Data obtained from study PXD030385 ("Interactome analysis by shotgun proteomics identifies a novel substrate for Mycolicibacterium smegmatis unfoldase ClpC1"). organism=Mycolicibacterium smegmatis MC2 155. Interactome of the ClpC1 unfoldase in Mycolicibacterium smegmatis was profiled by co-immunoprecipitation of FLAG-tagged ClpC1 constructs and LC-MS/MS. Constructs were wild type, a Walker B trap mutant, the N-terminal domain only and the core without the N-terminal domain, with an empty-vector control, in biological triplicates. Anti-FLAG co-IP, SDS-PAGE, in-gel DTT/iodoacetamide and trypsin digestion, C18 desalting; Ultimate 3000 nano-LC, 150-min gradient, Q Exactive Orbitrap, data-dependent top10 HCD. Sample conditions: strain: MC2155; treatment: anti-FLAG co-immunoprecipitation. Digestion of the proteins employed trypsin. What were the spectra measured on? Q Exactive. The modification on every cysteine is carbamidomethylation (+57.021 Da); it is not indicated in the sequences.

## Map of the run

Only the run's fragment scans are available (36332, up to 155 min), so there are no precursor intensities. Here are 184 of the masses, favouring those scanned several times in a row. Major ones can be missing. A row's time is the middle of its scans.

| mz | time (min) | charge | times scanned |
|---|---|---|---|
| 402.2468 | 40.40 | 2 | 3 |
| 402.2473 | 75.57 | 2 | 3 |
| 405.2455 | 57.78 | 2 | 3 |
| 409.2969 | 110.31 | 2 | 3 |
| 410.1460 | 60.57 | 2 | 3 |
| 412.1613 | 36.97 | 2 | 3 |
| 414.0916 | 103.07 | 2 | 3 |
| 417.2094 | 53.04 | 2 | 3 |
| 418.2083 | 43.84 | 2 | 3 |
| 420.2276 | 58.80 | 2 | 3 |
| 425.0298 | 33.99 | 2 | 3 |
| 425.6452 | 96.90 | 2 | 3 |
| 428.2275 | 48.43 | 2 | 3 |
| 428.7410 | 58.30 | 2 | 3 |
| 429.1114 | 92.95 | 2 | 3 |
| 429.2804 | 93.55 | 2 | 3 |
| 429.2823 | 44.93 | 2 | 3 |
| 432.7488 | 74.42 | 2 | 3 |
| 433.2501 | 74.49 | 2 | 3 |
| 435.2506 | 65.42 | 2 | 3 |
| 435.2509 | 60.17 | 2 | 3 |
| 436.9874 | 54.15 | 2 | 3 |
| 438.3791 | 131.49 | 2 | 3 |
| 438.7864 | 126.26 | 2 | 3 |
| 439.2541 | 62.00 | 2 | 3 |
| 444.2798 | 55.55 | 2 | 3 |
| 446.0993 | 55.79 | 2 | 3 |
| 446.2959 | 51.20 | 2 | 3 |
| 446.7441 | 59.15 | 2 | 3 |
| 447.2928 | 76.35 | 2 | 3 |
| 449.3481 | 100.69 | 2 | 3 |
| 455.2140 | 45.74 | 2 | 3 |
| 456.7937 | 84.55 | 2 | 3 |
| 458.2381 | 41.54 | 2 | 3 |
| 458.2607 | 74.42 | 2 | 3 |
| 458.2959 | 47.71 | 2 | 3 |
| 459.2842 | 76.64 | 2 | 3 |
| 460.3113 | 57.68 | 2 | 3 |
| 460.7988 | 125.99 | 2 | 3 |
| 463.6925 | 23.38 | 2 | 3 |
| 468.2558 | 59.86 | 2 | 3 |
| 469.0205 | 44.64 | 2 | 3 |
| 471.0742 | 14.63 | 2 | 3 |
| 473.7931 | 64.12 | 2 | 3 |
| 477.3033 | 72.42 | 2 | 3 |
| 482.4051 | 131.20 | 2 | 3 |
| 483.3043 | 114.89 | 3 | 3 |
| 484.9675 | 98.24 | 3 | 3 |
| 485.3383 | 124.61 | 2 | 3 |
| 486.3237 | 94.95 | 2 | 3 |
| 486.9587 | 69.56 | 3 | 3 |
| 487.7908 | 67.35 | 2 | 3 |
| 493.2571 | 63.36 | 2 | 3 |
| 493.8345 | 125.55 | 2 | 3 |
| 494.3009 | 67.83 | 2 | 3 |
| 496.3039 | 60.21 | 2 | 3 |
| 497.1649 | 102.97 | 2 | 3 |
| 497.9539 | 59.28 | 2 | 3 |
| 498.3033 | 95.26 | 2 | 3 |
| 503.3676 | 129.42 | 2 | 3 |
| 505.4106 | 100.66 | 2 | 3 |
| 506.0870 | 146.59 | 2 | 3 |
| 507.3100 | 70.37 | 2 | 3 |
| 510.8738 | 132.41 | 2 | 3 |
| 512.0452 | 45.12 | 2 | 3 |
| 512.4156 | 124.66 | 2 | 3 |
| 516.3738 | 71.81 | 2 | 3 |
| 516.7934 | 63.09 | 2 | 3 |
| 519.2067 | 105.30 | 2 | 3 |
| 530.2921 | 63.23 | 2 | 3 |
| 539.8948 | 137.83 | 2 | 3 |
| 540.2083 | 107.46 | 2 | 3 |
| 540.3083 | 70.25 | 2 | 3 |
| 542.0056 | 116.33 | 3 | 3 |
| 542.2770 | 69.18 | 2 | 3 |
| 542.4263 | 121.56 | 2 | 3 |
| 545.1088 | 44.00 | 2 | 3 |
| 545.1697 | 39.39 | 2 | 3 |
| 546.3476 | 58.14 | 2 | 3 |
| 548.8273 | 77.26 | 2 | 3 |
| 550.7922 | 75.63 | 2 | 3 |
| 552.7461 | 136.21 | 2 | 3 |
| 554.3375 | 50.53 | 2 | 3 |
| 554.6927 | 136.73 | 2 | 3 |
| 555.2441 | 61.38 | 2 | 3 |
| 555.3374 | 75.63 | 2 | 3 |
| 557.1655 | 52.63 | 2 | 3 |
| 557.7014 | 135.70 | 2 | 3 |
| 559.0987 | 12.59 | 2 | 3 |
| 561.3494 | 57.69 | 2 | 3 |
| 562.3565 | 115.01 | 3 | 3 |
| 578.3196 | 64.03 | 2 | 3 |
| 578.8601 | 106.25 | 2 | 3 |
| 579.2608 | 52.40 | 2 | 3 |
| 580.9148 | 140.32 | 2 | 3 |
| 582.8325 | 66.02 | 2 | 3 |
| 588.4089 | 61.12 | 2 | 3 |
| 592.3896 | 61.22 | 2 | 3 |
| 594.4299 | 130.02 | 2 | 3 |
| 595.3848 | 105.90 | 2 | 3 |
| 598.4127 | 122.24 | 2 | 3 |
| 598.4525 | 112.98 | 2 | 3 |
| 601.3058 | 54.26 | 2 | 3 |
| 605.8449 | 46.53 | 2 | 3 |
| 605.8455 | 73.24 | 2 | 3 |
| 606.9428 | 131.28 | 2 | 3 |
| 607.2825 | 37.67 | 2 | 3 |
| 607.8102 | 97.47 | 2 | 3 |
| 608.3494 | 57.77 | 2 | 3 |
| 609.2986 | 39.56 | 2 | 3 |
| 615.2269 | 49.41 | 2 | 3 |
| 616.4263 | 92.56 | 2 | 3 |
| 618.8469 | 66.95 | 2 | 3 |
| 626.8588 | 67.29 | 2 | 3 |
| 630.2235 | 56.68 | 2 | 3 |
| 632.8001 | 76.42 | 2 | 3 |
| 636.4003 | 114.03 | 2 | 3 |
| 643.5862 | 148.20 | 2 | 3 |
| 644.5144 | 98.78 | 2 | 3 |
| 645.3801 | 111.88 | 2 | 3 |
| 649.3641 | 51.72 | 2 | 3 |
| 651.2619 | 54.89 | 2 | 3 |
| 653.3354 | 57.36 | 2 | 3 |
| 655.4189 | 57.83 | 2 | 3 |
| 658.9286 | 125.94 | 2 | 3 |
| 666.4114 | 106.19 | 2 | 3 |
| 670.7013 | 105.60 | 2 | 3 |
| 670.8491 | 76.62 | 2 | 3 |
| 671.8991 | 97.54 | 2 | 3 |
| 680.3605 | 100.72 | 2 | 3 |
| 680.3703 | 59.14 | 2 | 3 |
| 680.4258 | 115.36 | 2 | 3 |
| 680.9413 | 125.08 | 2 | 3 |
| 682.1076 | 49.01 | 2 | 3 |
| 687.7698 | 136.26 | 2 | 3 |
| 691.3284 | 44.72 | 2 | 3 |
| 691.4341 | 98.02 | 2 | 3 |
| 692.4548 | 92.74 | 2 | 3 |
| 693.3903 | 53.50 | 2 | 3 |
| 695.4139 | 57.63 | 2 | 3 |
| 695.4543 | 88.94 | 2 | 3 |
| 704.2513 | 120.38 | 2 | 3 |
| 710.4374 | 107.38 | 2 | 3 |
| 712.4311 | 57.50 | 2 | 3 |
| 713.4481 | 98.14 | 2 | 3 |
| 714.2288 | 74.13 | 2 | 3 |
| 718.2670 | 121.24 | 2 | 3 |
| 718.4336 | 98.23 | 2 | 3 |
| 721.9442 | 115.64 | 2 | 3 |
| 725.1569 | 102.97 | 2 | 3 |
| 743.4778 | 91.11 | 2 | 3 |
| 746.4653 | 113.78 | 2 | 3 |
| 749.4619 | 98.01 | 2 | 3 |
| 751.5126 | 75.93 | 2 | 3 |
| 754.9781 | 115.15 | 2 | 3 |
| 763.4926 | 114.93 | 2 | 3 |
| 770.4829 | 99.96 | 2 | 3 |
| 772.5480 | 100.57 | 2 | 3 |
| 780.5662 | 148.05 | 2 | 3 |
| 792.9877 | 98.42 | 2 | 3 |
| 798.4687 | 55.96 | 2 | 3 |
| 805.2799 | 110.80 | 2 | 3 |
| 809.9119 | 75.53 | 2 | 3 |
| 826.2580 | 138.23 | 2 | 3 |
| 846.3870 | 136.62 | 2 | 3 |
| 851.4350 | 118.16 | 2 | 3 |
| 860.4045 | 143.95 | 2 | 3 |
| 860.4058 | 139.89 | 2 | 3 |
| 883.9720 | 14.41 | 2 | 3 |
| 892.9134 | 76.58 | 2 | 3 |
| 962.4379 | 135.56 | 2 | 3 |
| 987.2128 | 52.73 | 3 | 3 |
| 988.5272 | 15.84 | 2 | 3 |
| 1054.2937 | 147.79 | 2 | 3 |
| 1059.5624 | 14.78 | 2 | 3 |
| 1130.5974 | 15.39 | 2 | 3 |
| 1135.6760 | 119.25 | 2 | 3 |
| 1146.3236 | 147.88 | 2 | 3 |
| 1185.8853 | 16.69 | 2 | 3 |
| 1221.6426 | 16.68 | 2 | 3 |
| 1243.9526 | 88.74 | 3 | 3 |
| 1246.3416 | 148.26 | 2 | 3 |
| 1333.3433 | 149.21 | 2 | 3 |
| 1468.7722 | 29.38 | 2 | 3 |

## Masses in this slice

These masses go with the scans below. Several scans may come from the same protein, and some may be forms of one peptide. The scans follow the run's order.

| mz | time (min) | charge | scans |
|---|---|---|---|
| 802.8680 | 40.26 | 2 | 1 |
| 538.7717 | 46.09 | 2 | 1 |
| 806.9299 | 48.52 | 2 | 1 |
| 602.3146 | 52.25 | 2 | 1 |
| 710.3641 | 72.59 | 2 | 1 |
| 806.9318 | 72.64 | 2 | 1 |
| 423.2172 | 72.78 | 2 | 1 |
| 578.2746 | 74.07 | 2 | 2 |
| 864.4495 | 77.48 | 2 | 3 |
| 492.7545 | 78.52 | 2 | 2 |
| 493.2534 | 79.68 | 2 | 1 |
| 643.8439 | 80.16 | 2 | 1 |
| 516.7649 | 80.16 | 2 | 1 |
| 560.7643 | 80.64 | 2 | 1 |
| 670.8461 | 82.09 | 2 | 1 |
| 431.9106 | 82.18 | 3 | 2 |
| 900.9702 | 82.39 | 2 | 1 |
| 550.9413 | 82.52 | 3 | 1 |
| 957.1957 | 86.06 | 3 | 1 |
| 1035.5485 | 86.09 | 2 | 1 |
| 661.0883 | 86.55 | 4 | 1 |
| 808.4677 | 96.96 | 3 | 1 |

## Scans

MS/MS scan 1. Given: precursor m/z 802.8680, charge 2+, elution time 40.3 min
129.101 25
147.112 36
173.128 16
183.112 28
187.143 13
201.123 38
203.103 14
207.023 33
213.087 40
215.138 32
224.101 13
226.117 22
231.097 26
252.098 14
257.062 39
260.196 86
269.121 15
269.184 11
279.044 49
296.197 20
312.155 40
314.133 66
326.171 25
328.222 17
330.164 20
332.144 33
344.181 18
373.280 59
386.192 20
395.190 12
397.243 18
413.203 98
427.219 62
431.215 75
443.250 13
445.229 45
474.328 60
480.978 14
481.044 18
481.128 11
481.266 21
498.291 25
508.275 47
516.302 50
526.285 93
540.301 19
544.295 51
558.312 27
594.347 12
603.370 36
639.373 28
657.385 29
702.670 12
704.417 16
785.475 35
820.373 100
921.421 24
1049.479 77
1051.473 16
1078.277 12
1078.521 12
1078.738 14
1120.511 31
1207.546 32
Identified fragments: b3-17 252.098, b3 269.121, y7 820.373, y8 921.421, y10 1049.479, y11 1120.511, y12 1207.546
Likeliest peptide: NGPQSAGATPGPACYR via the M+1 peak
Posterior probability: 90%
Source protein: 5-oxoprolinase (ATP-hydrolyzing) (MSMEI_3879, I7G417)

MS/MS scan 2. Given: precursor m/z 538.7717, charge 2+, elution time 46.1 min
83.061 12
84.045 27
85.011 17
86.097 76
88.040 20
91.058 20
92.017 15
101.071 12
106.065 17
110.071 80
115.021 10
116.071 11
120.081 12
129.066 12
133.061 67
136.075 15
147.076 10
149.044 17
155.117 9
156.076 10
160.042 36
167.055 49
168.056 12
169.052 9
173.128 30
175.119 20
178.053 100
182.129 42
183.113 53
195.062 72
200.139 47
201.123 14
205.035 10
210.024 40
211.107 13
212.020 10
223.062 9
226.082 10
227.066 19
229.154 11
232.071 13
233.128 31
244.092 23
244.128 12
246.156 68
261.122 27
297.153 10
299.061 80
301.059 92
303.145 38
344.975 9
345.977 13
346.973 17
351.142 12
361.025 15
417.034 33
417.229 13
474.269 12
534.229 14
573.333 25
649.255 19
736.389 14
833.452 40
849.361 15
Identified fragments: imm Q-17 84.045, imm L/I 86.097, a1 88.040, imm Q 101.071, imm Y 136.075, y1 175.119, b2-18 226.082, b2-17 227.066, b2 244.092, y2 246.156, y7(2+) 417.229, y4 474.269, y5 573.333, y7 833.452
Likeliest peptide: DQPYVLDAR
Posterior probability: 99%
Source protein: Immunogenic protein MPB64/MPT64 (MSMEG_1051, A0QRB0)

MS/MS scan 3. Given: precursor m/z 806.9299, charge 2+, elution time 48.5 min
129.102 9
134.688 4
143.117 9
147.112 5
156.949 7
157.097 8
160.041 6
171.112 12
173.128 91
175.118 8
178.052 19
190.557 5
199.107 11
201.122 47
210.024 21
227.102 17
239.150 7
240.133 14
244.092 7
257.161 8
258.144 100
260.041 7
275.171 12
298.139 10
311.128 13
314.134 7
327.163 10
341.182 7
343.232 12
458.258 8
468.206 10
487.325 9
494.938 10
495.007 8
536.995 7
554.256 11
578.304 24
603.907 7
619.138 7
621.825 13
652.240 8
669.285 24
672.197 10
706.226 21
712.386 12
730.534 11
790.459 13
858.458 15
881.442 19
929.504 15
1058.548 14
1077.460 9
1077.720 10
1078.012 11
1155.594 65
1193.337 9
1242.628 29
Identified fragments: y1-18 129.102, internal-GL-28 143.117, y1 147.112, internal-VG 157.097, internal-GL 171.112, a2 173.128, internal-PE-28 199.107, b2 201.122, internal-PE 227.102, b3-18 240.133, internal-QD 244.092, y2-18 257.161, b3 258.144, y2 275.171, internal-PEA 298.139, internal-SPE 314.134, b5 458.258, y4 487.325, internal-PEAQQ 554.256, y10(2+) 578.304, y11(2+) 621.825, internal-PEAQQD 669.285, y6-18 712.386, y7 858.458, y8 929.504, y9 1058.548, y10 1155.594, y11 1242.628
Likeliest peptide: TVGLSPEAQQDLVQK
Posterior probability: 99%
Source protein: Nucleoid-associated protein EspR (MSMEG_6431, A0R656)

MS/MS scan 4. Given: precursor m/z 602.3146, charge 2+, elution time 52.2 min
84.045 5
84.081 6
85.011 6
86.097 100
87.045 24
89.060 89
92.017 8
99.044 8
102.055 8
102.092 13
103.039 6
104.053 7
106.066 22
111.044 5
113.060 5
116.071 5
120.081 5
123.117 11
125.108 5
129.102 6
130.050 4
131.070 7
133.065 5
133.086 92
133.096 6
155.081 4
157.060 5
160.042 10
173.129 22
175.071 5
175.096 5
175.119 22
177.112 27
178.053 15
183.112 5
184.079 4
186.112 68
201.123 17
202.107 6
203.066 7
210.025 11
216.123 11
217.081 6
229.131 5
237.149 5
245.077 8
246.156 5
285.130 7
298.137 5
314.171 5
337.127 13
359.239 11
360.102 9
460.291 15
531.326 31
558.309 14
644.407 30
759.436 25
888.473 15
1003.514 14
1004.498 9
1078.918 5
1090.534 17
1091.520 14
Identified fragments: imm E-18 84.045, imm L/I 86.097, imm E 102.055, a2 173.129, y1 175.119, b2-18 183.112, b2 201.123, y2-17 229.131, y2 246.156, b3-18 298.137, y3 359.239, internal-DED 360.102, y4 460.291, y5 531.326, y6 644.407, y7 759.436, y8 888.473, y9 1003.514, y10 1090.534
Likeliest peptide: LSDEDLATLAR
Posterior probability: 99%
Source protein: Transcriptional regulator, MarR family (MSMEI_6726, I7GBY6)

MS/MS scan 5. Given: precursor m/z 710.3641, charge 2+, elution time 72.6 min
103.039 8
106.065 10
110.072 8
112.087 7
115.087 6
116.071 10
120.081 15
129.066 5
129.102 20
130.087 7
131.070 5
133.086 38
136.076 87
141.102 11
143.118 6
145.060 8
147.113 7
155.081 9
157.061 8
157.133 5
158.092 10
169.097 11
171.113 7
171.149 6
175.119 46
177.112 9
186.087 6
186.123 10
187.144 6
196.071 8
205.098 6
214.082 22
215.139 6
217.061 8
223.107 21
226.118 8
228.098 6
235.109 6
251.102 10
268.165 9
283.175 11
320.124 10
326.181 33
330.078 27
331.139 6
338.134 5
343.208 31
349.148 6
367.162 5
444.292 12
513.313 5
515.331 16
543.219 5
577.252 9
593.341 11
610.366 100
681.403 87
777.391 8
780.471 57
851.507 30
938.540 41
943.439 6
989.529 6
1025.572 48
Identified fragments: imm R-17 112.087, imm Y 136.076, internal-AP-28 141.102, internal-AV-28 143.118, b2 145.060, internal-PG 155.081, y1-17 158.092, internal-AP 169.097, internal-AV 171.113, y1 175.119, b3-18 214.082, internal-SY-28 223.107, internal-APG 226.118, internal-SY 251.102, internal-VAP 268.165, internal-SSY-18 320.124, y3-17 326.181, internal-SSY 338.134, y3 343.208, y5 513.313, y6-17 593.341, y6 610.366, y7 681.403, y8 780.471, y9 851.507, y10 938.540, y11 1025.572
Likeliest peptide: GSSYSSAVAPGLPAR
Posterior probability: 99%
Source protein: Immunogenic protein MPB64/MPT64 (MSMEG_1051, A0QRB0)

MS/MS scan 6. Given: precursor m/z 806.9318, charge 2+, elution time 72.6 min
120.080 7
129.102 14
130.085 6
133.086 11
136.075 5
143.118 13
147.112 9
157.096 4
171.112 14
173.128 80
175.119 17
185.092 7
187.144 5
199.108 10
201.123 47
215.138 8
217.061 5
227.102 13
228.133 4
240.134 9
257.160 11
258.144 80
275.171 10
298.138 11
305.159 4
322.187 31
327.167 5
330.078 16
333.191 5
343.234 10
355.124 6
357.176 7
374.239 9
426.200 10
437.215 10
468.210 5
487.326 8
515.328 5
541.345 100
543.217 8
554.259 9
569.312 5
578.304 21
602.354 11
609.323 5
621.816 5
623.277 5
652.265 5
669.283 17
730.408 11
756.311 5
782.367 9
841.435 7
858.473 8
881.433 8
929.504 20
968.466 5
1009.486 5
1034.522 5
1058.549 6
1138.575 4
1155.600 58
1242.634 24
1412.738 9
Same precursor as scan 3, but 24 min later. Shared peaks include that scan's y4, y7, y8, y9, y10, y10(2+), y11 and y11(2+).
Identified fragments: y1-18 129.102, y1-17 130.085, internal-GL-28 143.118, y1 147.112, internal-VG 157.096, internal-GL 171.112, a2 173.128, internal-SP 185.092, internal-PE-28 199.108, b2 201.123, internal-PE 227.102, internal-VQ 228.133, b3-18 240.134, y2-18 257.160, b3 258.144, y2 275.171, internal-PEA 298.138, internal-QDL 357.176, y3 374.239, internal-PEAQ 426.200, y4 487.326, internal-PEAQQ 554.259, y10(2+) 578.304, y5 602.354, y11(2+) 621.816, internal-PEAQQD 669.283, y6 730.408, y7-17 841.435, y7 858.473, y8 929.504, y9 1058.549, y10-17 1138.575, y10 1155.600, y11 1242.634, y13 1412.738
Likeliest peptide: TVGLSPEAQQDLVQK
Posterior probability: 99%
Source protein: Nucleoid-associated protein EspR (MSMEG_6431, A0R656)

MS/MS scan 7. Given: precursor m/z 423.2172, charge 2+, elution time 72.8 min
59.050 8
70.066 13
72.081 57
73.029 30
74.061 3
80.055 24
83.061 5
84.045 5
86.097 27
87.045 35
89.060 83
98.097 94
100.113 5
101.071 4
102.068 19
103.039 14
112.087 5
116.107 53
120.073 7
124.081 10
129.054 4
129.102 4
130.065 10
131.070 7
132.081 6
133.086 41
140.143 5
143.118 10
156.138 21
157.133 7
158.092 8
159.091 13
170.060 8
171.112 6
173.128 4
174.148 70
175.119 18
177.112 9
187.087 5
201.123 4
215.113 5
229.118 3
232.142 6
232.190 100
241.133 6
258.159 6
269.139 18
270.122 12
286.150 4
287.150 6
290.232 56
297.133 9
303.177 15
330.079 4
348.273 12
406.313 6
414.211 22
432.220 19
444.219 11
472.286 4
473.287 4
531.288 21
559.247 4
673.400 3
Identified fragments: imm V 72.081, imm E-18 84.045, a1 101.071, imm R-17 112.087, y1-17 158.092, imm W 159.091, y1 175.119, y2-17 215.113, y2 232.142, y3-17 286.150, a2 287.150, b2-18 297.133, y3 303.177, b3 414.211, y4 432.220, y5 531.288
Likeliest peptide: QWVEAGR
Posterior probability: 99%
Source protein: Nucleoid-associated protein Lsr2 (lsr2, I7GA06)

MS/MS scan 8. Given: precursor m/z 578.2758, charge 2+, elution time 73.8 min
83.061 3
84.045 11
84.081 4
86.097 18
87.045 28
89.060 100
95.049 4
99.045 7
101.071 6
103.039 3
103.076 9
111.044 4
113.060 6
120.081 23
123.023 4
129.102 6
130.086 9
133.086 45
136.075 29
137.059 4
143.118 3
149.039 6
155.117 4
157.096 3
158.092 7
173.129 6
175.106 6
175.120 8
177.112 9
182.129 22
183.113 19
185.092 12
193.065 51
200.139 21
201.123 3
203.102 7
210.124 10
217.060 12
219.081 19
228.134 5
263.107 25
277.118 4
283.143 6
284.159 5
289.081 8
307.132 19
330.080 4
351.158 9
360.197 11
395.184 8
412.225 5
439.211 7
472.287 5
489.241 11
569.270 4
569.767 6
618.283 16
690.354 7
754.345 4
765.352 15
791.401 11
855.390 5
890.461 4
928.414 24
Identified fragments: imm E-18 84.045, a1 101.071, imm F 120.081, imm Y 136.075, y1-17 158.092, y1 175.120, a2 200.139, b2-18 210.124, b2 228.134, y4 360.197, y5 489.241, precursor-18(2+) 569.270, precursor-18(2+)+i 569.767, y6 618.283, y7 765.352, y8 928.414
Likeliest peptide: QVYFEEAGGR
Posterior probability: 99%
Source protein: 5-oxoprolinase (ATP-hydrolyzing) (MSMEI_3879, I7G417)

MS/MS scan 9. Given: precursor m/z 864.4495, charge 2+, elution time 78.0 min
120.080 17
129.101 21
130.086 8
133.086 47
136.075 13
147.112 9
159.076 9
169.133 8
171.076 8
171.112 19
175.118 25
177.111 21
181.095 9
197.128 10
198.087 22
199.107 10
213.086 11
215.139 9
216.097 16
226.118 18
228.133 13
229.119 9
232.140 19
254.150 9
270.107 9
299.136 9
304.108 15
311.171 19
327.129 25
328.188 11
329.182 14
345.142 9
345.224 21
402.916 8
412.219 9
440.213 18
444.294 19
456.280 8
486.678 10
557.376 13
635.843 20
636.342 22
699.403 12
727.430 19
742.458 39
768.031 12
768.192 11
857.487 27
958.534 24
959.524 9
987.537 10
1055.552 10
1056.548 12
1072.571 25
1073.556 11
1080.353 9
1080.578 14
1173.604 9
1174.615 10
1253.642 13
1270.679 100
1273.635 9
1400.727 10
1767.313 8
Identified fragments: internal-GT 159.076, b2 171.112, y1 175.118, internal-PT-18 181.095, internal-TN-18 198.087, internal-PT 199.107, internal-TN 216.097, b3 228.133, y2 232.140, b4-18 311.171, b4 329.182, internal-GGTE 345.142, y3 345.224, b5-18 440.213, y4 444.294, y5 557.376, y12(2+) 635.843, y12(2+)+i 636.342, y7 742.458, y8 857.487, y9 958.534, y10-17 1055.552, y10-17+i 1056.548, y10 1072.571, y11 1173.604, y11+i 1174.615, y12-17 1253.642, y12 1270.679
Likeliest peptide: LGGTEPTNTDANLVLGR
Posterior probability: 99%
Source protein: 5-oxoprolinase (ATP-hydrolyzing) (MSMEI_3879, I7G417)

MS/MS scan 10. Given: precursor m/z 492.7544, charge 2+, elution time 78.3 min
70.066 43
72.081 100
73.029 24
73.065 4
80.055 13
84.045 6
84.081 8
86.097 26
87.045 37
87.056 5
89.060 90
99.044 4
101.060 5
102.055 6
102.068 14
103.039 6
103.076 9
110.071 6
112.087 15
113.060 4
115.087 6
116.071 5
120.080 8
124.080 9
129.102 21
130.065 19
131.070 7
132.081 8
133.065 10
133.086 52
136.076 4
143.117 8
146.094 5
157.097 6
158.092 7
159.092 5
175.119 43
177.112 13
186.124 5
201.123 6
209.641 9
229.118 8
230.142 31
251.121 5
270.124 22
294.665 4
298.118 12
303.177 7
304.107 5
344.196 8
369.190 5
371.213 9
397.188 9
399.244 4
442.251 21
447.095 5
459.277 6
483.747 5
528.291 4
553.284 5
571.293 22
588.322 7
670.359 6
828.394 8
Identified fragments: imm V 72.081, a1 84.045, imm E 102.055, imm R-17 112.087, y1-17 158.092, imm W 159.092, y1 175.119, y4(2+) 230.142, a2 270.124, y5(2+) 294.665, b2 298.118, y6(2+) 344.196, a3 369.190, y3-17 371.213, b3 397.188, y4-17 442.251, y4 459.277, precursor-18(2+) 483.747, y5-17 571.293, y5 588.322, y6-17 670.359
Likeliest peptide: (pyro)-QWVEAGRR
Posterior probability: 98%
Source protein: Nucleoid-associated protein Lsr2 (lsr2, I7GA06)

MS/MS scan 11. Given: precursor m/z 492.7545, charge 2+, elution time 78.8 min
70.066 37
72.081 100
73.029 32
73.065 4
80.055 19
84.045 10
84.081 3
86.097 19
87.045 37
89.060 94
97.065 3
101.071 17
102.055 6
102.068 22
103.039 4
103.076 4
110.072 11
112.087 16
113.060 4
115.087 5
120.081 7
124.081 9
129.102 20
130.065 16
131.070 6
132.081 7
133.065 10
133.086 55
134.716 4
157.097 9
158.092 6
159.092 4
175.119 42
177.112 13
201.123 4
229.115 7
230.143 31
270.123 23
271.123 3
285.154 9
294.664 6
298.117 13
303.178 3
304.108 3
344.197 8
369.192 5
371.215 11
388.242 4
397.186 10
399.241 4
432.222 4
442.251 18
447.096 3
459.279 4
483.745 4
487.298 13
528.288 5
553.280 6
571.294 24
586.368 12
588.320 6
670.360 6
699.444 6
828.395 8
The same precursor as scan 10. Shared peaks include that scan's b2, b3, y1, y4, y4(2+), y5, y5(2+) and y6(2+).
Identified fragments: imm V 72.081, a1 84.045, imm Q 101.071, imm E 102.055, imm R-17 112.087, y1-17 158.092, imm W 159.092, y1 175.119, y4(2+) 230.143, a2 270.123, y5(2+) 294.664, b2 298.117, y6(2+) 344.197, a3 369.192, y3-17 371.215, y3 388.242, b3 397.186, y4-17 442.251, y4 459.279, precursor-18(2+) 483.745, y5-17 571.294, y5 588.320, y6-17 670.360
Likeliest peptide: (pyro)-QWVEAGRR
Posterior probability: 99%
Source protein: Nucleoid-associated protein Lsr2 (lsr2, I7GA06)

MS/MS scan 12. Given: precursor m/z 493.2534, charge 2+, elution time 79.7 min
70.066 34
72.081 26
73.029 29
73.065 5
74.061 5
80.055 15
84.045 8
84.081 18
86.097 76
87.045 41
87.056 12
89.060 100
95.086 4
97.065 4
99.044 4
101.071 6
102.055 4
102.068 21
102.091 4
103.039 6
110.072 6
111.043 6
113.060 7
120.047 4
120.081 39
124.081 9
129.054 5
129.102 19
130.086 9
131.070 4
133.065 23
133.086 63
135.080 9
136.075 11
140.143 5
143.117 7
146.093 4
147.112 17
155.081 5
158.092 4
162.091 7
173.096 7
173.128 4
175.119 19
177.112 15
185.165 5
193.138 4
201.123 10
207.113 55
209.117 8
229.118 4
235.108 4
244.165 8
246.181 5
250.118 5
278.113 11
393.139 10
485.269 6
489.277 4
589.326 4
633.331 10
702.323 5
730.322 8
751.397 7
Identified fragments: imm V 72.081, imm K-17 84.081, imm L/I 86.097, imm N 87.056, imm F 120.081, y1-18 129.102, y1-17 130.086, imm Y 136.075, y1 147.112, a2 207.113, b2 235.108, y2 246.181, internal-NYD 393.139, y6 751.397
Likeliest peptide: SFNYDLVK
Posterior probability: 90%
Source protein: Immunogenic protein MPB64/MPT64 (MSMEG_1051, A0QRB0)

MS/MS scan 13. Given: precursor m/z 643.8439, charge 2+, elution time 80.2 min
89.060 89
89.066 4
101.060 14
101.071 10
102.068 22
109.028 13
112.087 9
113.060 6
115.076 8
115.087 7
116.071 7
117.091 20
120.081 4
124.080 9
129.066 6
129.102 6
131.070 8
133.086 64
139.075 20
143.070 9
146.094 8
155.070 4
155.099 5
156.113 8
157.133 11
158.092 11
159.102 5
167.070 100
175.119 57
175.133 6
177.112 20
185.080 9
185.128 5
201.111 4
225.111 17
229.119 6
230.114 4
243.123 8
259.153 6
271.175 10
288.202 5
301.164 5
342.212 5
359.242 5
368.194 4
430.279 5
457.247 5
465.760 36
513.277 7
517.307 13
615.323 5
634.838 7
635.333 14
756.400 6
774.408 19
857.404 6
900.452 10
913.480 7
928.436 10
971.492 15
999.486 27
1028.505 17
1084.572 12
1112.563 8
Identified fragments: a2 101.071, imm R-17 112.087, b2 129.066, y1-17 158.092, y1 175.119, internal-SAA 230.114, y2-17 271.175, y2 288.202, y3-17 342.212, y3 359.242, y4 430.279, y8-17(2+) 457.247, y8(2+) 465.760, b5 513.277, y5 517.307, y11(2+) 615.323, precursor-18(2+) 634.838, precursor-17(2+) 635.333, y7-18 756.400, y7 774.408, b8 857.404, a9 900.452, y8-17 913.480, b9 928.436, a10 971.492, b10 999.486, y9-17 1028.505, a11 1084.572, b11 1112.563
Likeliest peptide: GAIDREQSAAIR
Posterior probability: 99%
Source protein: Nucleoid-associated protein Lsr2 (lsr2, I7GA06)

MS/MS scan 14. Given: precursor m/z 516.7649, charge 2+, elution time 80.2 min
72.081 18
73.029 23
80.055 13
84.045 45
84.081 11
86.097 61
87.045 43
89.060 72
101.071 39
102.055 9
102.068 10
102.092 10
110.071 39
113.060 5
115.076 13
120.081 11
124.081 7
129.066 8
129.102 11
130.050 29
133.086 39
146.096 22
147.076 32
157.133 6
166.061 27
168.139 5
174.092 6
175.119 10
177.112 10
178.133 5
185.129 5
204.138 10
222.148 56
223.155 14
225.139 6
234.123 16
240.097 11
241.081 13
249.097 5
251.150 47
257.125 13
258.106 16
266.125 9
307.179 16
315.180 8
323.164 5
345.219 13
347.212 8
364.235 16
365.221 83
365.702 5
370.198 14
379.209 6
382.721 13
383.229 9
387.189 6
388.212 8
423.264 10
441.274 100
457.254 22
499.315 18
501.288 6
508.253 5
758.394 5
Identified fragments: imm E-18 84.045, imm L/I 86.097, imm Q 101.071, imm E 102.055, imm H 110.071, y1-18 129.066, y1-17 130.050, y1 147.076, a2 223.155, b2 251.150, y2-18 257.125, y2-17 258.106, b5(2+) 315.180, b3 364.235, internal-IHQ 379.209, b4 501.288, precursor-17(2+) 508.253, b6 758.394
Likeliest peptide: IHIHQEQQ
Posterior probability: 98%
Source protein: 5-oxoprolinase (ATP-hydrolyzing) (MSMEI_3879, I7G417)

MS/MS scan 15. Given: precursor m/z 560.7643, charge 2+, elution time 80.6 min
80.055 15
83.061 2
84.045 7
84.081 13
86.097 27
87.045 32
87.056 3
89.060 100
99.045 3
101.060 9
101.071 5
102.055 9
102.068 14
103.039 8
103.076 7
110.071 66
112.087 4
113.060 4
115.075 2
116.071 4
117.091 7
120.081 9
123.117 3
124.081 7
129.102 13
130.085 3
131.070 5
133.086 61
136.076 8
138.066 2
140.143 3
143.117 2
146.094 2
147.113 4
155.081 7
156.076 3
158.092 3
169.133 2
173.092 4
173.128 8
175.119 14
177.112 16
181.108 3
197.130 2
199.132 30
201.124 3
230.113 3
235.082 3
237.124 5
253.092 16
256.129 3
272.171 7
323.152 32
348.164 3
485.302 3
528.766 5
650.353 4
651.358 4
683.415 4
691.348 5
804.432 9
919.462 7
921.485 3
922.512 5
Identified fragments: imm Q-17 84.045, imm L/I 86.097, imm Q 101.071, imm H 110.071, imm R-17 112.087, imm F 120.081, y1-17 158.092, y1 175.119, b2-18 235.082, b2 253.092, b3-18 348.164, precursor-64(2+) 528.766, y6-64 691.348, y7-64 804.432, y8-64 919.462
Likeliest peptide: HDLSAM(ox)FQR
Posterior probability: 90%
Source protein: 5-oxoprolinase (ATP-hydrolyzing) (MSMEI_3879, I7G417)

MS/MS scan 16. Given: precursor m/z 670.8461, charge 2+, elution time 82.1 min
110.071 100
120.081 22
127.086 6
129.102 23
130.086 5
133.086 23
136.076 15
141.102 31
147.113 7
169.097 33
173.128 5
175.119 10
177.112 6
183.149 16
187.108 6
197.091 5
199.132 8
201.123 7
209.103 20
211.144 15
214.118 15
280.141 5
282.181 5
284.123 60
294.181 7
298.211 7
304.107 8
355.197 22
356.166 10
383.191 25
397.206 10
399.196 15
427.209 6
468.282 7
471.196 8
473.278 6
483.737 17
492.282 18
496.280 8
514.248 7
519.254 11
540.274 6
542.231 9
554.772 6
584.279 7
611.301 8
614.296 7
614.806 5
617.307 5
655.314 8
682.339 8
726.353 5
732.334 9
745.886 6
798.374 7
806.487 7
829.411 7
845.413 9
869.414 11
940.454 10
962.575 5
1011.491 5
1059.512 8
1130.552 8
Identified fragments: imm H 110.071, imm F 120.081, a2 183.149, b2 211.144, internal-HAA 280.141, b3 282.181, internal-PAD 284.123, internal-PADV 383.191, b4 397.206, y4 399.196, internal-AFHA 427.209, a5 468.282, internal-DAFH 471.196, b5 496.280, b10(2+) 540.274, internal-PADVID 611.301, y12(2+) 614.296, y6 617.307, y7 732.334, y8 845.413, y10 1059.512, y11 1130.552
Likeliest peptide: IPADVIDAFHAAT
Posterior probability: 99%
Source protein: Nucleoid-associated protein Lsr2 (lsr2, I7GA06)

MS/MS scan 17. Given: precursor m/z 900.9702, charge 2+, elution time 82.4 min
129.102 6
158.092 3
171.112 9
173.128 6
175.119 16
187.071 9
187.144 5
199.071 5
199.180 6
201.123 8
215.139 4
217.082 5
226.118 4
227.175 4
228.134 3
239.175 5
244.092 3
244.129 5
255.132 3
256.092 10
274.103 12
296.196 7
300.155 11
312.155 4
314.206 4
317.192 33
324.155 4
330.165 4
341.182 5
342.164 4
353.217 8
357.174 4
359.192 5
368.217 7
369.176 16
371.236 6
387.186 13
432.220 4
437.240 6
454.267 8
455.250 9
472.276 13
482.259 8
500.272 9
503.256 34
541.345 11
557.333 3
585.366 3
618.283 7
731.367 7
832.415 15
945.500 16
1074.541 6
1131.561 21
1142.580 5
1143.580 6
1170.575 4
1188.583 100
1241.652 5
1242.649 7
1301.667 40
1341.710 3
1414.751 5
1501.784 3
Identified fragments: y1-17 158.092, b2 171.112, internal-SL-28 173.128, y1 175.119, internal-GE 187.071, internal-LT-28 187.144, internal-ES-18 199.071, internal-LI-28 199.180, internal-SL 201.123, internal-LT 215.139, internal-ES 217.082, internal-LI 227.175, internal-IGG 228.134, internal-GGE 244.092, internal-GES-18 256.092, internal-GES 274.103, internal-SLI-18 296.196, b3 300.155, internal-ESL-18 312.155, internal-SLI 314.206, y3 317.192, internal-ESL 330.165, internal-IGGE 357.174, a4 359.192, b4-18 369.176, b4 387.186, y4 432.220, a5 472.276, b5-18 482.259, b5 500.272, y5 503.256, y6 618.283, y7 731.367, y8 832.415, y9 945.500, y10 1074.541, y11 1131.561, y12-18 1170.575, y12 1188.583, y13 1301.667, y14 1414.751, y15 1501.784
Likeliest peptide: LGESLIGGELTLDADAAR
Posterior probability: 99%
Source protein: 5-oxoprolinase (ATP-hydrolyzing) (MSMEI_3879, I7G417)

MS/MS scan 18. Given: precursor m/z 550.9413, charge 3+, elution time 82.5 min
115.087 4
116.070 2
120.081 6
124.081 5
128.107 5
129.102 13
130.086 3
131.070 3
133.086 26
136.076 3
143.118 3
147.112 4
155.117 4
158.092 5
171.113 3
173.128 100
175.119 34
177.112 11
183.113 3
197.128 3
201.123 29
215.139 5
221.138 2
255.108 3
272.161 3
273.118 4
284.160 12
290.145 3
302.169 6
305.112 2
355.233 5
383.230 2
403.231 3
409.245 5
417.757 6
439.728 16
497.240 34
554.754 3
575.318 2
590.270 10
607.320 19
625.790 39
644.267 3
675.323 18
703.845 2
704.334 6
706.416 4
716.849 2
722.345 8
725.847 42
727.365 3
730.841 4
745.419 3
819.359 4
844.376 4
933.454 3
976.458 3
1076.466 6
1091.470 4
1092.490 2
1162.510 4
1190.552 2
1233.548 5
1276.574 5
Identified fragments: imm F 120.081, internal-VA-28 143.118, y1-17 158.092, internal-VA 171.113, a2 173.128, y1 175.119, b2-18 183.113, internal-LT-18 197.128, b2 201.123, internal-LT 215.139, internal-TVA 272.161, y2-17 273.118, b3-18 284.160, y2 290.145, b3 302.169, b4-18 383.230, y3 403.231, y7(2+) 439.728, y8(2+) 497.240, y9(2+) 554.754, y10(2+) 590.270, y5 607.320, y11(2+) 625.790, y12(2+) 675.323, y6-18 704.334, y13-18(2+) 716.849, y6 722.345, y13(2+) 725.847, y9-17 1091.470, y10-17 1162.510, y11-17 1233.548
Likeliest peptide: SLTVAADDRDGFLDR
Posterior probability: 99%
Source protein: 5-oxoprolinase (ATP-hydrolyzing) (MSMEI_3879, I7G417)

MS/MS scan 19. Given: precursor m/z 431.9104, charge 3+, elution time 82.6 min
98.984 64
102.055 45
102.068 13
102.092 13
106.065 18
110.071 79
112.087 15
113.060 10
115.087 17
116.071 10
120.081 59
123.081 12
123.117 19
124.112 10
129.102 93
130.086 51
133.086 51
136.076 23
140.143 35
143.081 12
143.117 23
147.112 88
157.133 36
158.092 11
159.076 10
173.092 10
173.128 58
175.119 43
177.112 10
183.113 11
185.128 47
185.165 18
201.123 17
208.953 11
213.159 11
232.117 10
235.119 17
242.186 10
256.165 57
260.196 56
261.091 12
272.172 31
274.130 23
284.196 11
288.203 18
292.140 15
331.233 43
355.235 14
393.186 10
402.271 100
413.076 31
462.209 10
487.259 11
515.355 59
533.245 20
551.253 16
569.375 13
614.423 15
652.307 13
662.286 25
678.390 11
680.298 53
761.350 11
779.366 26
Identified fragments: imm E 102.055, imm H 110.071, y1-18 129.102, y1-17 130.086, y1 147.112, y2-18 242.186, internal-IAA 256.165, y2 260.196, b3-18 274.130, internal-VIA 284.196, b3 292.140, y3 331.233, internal-VIAA 355.235, b4 393.186, y4 402.271, b5-18 462.209, y5 515.355, b6-18 533.245, b6 551.253, y6 614.423, a7 652.307, b7-18 662.286, b7 680.298, b8-18 761.350, b8 779.366
Likeliest peptide: GPHTSAEVIAALK
Posterior probability: 99%
Source protein: Nucleoid-associated protein EspR (MSMEG_6431, A0R656)

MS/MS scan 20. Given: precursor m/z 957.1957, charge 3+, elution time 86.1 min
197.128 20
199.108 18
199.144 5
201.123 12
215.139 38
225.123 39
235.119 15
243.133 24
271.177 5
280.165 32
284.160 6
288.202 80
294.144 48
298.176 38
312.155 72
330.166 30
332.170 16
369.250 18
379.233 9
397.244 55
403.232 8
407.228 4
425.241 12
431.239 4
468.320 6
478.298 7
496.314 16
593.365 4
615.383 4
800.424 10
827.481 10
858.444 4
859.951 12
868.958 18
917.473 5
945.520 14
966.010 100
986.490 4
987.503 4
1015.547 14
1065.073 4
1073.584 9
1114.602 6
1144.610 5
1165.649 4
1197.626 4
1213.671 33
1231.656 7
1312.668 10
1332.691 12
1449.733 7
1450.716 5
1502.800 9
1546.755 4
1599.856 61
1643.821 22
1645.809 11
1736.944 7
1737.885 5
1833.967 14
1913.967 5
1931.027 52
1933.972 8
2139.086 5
Identified fragments: internal-VP 197.128, internal-PT 199.108, internal-VV 199.144, internal-LS 201.123, a2 215.139, b2-18 225.123, internal-PH 235.119, b2 243.133, y2-17 271.177, internal-SIP-18 280.165, y2 288.202, internal-SIP 298.176, b3-18 312.155, b3 330.166, internal-PPH 332.170, internal-PTVV 397.244, y3 403.232, b4-18 425.241, internal-VPPH 431.239, internal-PTVVV 496.314, internal-PTVVVP 593.365, y5 615.383, y15(2+) 800.424, y16-18(2+) 859.951, y16(2+) 868.958, y17(2+) 917.473, y8 945.520, y18(2+) 966.010, y19(2+) 1015.547, y20(2+) 1065.073, y9 1073.584, y21(2+) 1114.602, y10 1144.610, y23(2+) 1213.671, y11 1231.656, y12 1332.691, y14 1502.800, y15 1599.856, y16 1736.944, y17 1833.967, y18-17 1913.967, y18 1931.027
Likeliest peptide: ELSIPTVVVPPHPGITSAQGCLLVDIR via the M+1 peak
Posterior probability: 99%
Source protein: 5-oxoprolinase (ATP-hydrolyzing) (MSMEI_3879, I7G417)

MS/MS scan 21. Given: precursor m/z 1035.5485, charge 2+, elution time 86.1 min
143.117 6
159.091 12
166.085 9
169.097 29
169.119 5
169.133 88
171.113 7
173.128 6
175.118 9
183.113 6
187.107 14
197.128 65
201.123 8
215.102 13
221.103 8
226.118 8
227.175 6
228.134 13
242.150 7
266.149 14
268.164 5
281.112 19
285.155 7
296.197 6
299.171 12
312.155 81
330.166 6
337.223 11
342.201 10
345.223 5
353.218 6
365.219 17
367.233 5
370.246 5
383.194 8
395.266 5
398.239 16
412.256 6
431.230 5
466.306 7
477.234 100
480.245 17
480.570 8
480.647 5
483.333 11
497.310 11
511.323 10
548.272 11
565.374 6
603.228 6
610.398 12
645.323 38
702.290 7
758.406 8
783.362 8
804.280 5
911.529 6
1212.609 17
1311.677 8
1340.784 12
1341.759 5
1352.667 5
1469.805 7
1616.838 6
Identified fragments: a2 143.117, y1 166.085, b2 171.113, internal-GIG 228.134, internal-IGA 242.150, internal-PAP 266.149, internal-APV 268.164, y2 281.112, internal-GIGA 299.171, internal-PVD 312.155, internal-PAPV 365.219, internal-APVD 383.194, b5 412.256, y4 477.234, internal-PAPVD 480.245, b6 511.323, y5 548.272, b7 610.398, y6 645.323, y7 758.406, b13 1212.609, b14 1311.677
Likeliest peptide: LGIGAVVTAEADDVLPAPVDF via the M+1 peak
Posterior probability: 99%
Source protein: Protein RecA (recA, Q59560)

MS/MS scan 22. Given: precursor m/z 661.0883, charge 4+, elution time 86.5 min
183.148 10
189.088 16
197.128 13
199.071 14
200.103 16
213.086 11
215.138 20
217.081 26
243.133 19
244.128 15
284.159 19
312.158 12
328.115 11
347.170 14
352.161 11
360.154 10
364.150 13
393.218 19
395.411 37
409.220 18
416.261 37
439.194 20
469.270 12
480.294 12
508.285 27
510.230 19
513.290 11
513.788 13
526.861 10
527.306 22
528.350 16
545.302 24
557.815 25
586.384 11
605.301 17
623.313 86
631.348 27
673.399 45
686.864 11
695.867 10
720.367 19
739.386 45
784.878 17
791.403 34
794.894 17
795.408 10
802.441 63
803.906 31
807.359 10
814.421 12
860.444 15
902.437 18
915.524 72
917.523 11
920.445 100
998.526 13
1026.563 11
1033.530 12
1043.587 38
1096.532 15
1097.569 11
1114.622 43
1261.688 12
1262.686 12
Identified fragments: internal-ES-28 189.088, internal-ES-18 199.071, internal-AQ 200.103, internal-DP 213.086, internal-EL-28 215.138, internal-ES 217.081, internal-EL 243.133, b6(2+) 312.158, internal-FAQ 347.170, internal-HVD 352.161, internal-SEF 364.150, b4 409.220, y4 416.261, internal-SHVD 439.194, a5 480.294, b5 508.285, y9-18(2+) 513.290, y9-18(2+)+i 513.788, y5 545.302, y10(2+) 557.815, b6-18 605.301, b6 623.313, y11(2+) 631.348, y6 673.399, y12-18(2+) 686.864, y12(2+) 695.867, b7 720.367, y13(2+) 739.386, b8 791.403, y14-18(2+) 794.894, y7 802.441, y14(2+) 803.906, y15(2+) 860.444, b9-18 902.437, y8 915.524, b9 920.445, y9-17 1026.563, b10 1033.530, y9 1043.587, y10 1114.622, y11 1261.688, y11+i 1262.686
Likeliest peptide: IASHVDPAELESEFAQLEKEGLAR via the M+2 peak
Posterior probability: 99%
Source protein: 5-oxoprolinase (ATP-hydrolyzing) (MSMEI_3879, I7G417)

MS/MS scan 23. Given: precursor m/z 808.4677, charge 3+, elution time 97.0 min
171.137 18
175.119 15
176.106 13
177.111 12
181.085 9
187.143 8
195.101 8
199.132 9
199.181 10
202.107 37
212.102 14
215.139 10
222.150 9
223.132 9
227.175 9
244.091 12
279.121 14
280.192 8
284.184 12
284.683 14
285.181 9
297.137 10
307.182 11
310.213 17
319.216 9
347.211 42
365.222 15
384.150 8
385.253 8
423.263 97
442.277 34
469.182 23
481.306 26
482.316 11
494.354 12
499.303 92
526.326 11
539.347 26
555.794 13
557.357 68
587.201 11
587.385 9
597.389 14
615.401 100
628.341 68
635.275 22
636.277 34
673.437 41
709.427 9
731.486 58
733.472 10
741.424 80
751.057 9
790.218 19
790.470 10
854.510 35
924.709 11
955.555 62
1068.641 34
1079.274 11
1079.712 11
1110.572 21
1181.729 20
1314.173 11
Identified fragments: y1 175.119, b3-18 212.102, internal-AGD 244.091, b5-18 384.150, y3 385.253, y4 442.277, y5 499.303, y6 628.341, y7 741.424, y8 854.510, y9 955.555, y10 1068.641, b12-18 1110.572, y11 1181.729
Likeliest peptide: GTAGDLTLAQLSILLTLLEGGPIR via the M+1 peak
Posterior probability: 90%
Source protein: Transcriptional regulator, MarR family (MSMEI_6726, I7GBY6)

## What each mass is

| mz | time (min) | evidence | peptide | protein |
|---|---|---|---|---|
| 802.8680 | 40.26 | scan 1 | NGPQSAGATPGPACYR via the M+1 peak | 5-oxoprolinase (ATP-hydrolyzing) (I7G417) |
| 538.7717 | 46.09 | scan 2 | DQPYVLDAR | Immunogenic protein MPB64/MPT64 (A0QRB0) |
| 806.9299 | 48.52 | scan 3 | TVGLSPEAQQDLVQK | Nucleoid-associated protein EspR (A0R656) |
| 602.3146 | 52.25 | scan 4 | LSDEDLATLAR | Transcriptional regulator, MarR family (I7GBY6) |
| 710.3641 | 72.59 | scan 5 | GSSYSSAVAPGLPAR | Immunogenic protein MPB64/MPT64 (A0QRB0) |
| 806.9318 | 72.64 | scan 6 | TVGLSPEAQQDLVQK | Nucleoid-associated protein EspR (A0R656) |
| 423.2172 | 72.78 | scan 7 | QWVEAGR | lsr2 |
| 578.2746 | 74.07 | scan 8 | QVYFEEAGGR | 5-oxoprolinase (ATP-hydrolyzing) (I7G417) |
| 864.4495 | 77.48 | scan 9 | LGGTEPTNTDANLVLGR | 5-oxoprolinase (ATP-hydrolyzing) (I7G417) |
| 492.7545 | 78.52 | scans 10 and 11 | (pyro)-QWVEAGRR | lsr2 |
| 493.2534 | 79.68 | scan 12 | SFNYDLVK | Immunogenic protein MPB64/MPT64 (A0QRB0) |
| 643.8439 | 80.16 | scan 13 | GAIDREQSAAIR | lsr2 |
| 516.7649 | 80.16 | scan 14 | IHIHQEQQ | 5-oxoprolinase (ATP-hydrolyzing) (I7G417) |
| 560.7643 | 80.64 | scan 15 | HDLSAM(ox)FQR | 5-oxoprolinase (ATP-hydrolyzing) (I7G417) |
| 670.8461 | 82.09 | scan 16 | IPADVIDAFHAAT | lsr2 |
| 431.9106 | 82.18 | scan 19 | GPHTSAEVIAALK | Nucleoid-associated protein EspR (A0R656) |
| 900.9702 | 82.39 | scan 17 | LGESLIGGELTLDADAAR | 5-oxoprolinase (ATP-hydrolyzing) (I7G417) |
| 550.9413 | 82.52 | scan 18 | SLTVAADDRDGFLDR | 5-oxoprolinase (ATP-hydrolyzing) (I7G417) |
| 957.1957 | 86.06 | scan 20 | ELSIPTVVVPPHPGITSAQGCLLVDIR via the M+1 peak | 5-oxoprolinase (ATP-hydrolyzing) (I7G417) |
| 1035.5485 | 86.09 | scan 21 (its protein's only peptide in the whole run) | LGIGAVVTAEADDVLPAPVDF via the M+1 peak | recA (rests on one peptide) |
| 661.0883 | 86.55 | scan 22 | IASHVDPAELESEFAQLEKEGLAR via the M+2 peak | 5-oxoprolinase (ATP-hydrolyzing) (I7G417) |
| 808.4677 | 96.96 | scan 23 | GTAGDLTLAQLSILLTLLEGGPIR via the M+1 peak | Transcriptional regulator, MarR family (I7GBY6) |

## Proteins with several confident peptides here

- Scans 1, 8, 9, 14, 15, 17, 18, 20 and 22: 9 peptides of 5-oxoprolinase (ATP-hydrolyzing) (MSMEI_3879, I7G417). These scans cover residues 107-157, 224-283, 310-324, 382-391 and 439-446 of its 446 residues.
- Scans 2, 5 and 12: 3 peptides of Immunogenic protein MPB64/MPT64 (MSMEG_1051, A0QRB0). These scans cover residues 90-113 and 136-143 of its 233 residues.
- Scans 3, 6 and 19: 2 peptides of Nucleoid-associated protein EspR (MSMEG_6431, A0R656). These scans cover residues 30-42 and 114-128 of its 142 residues.
- Scans 4 and 23: 2 peptides of Transcriptional regulator, MarR family (MSMEI_6726, I7GBY6). These scans cover residues 34-57 and 127-137 of its 166 residues.
- Scans 7, 10, 11, 13 and 16: 4 peptides of Nucleoid-associated protein Lsr2 (lsr2, I7GA06). These scans cover residues 50-57, 75-86 and 102-114 of its 114 residues.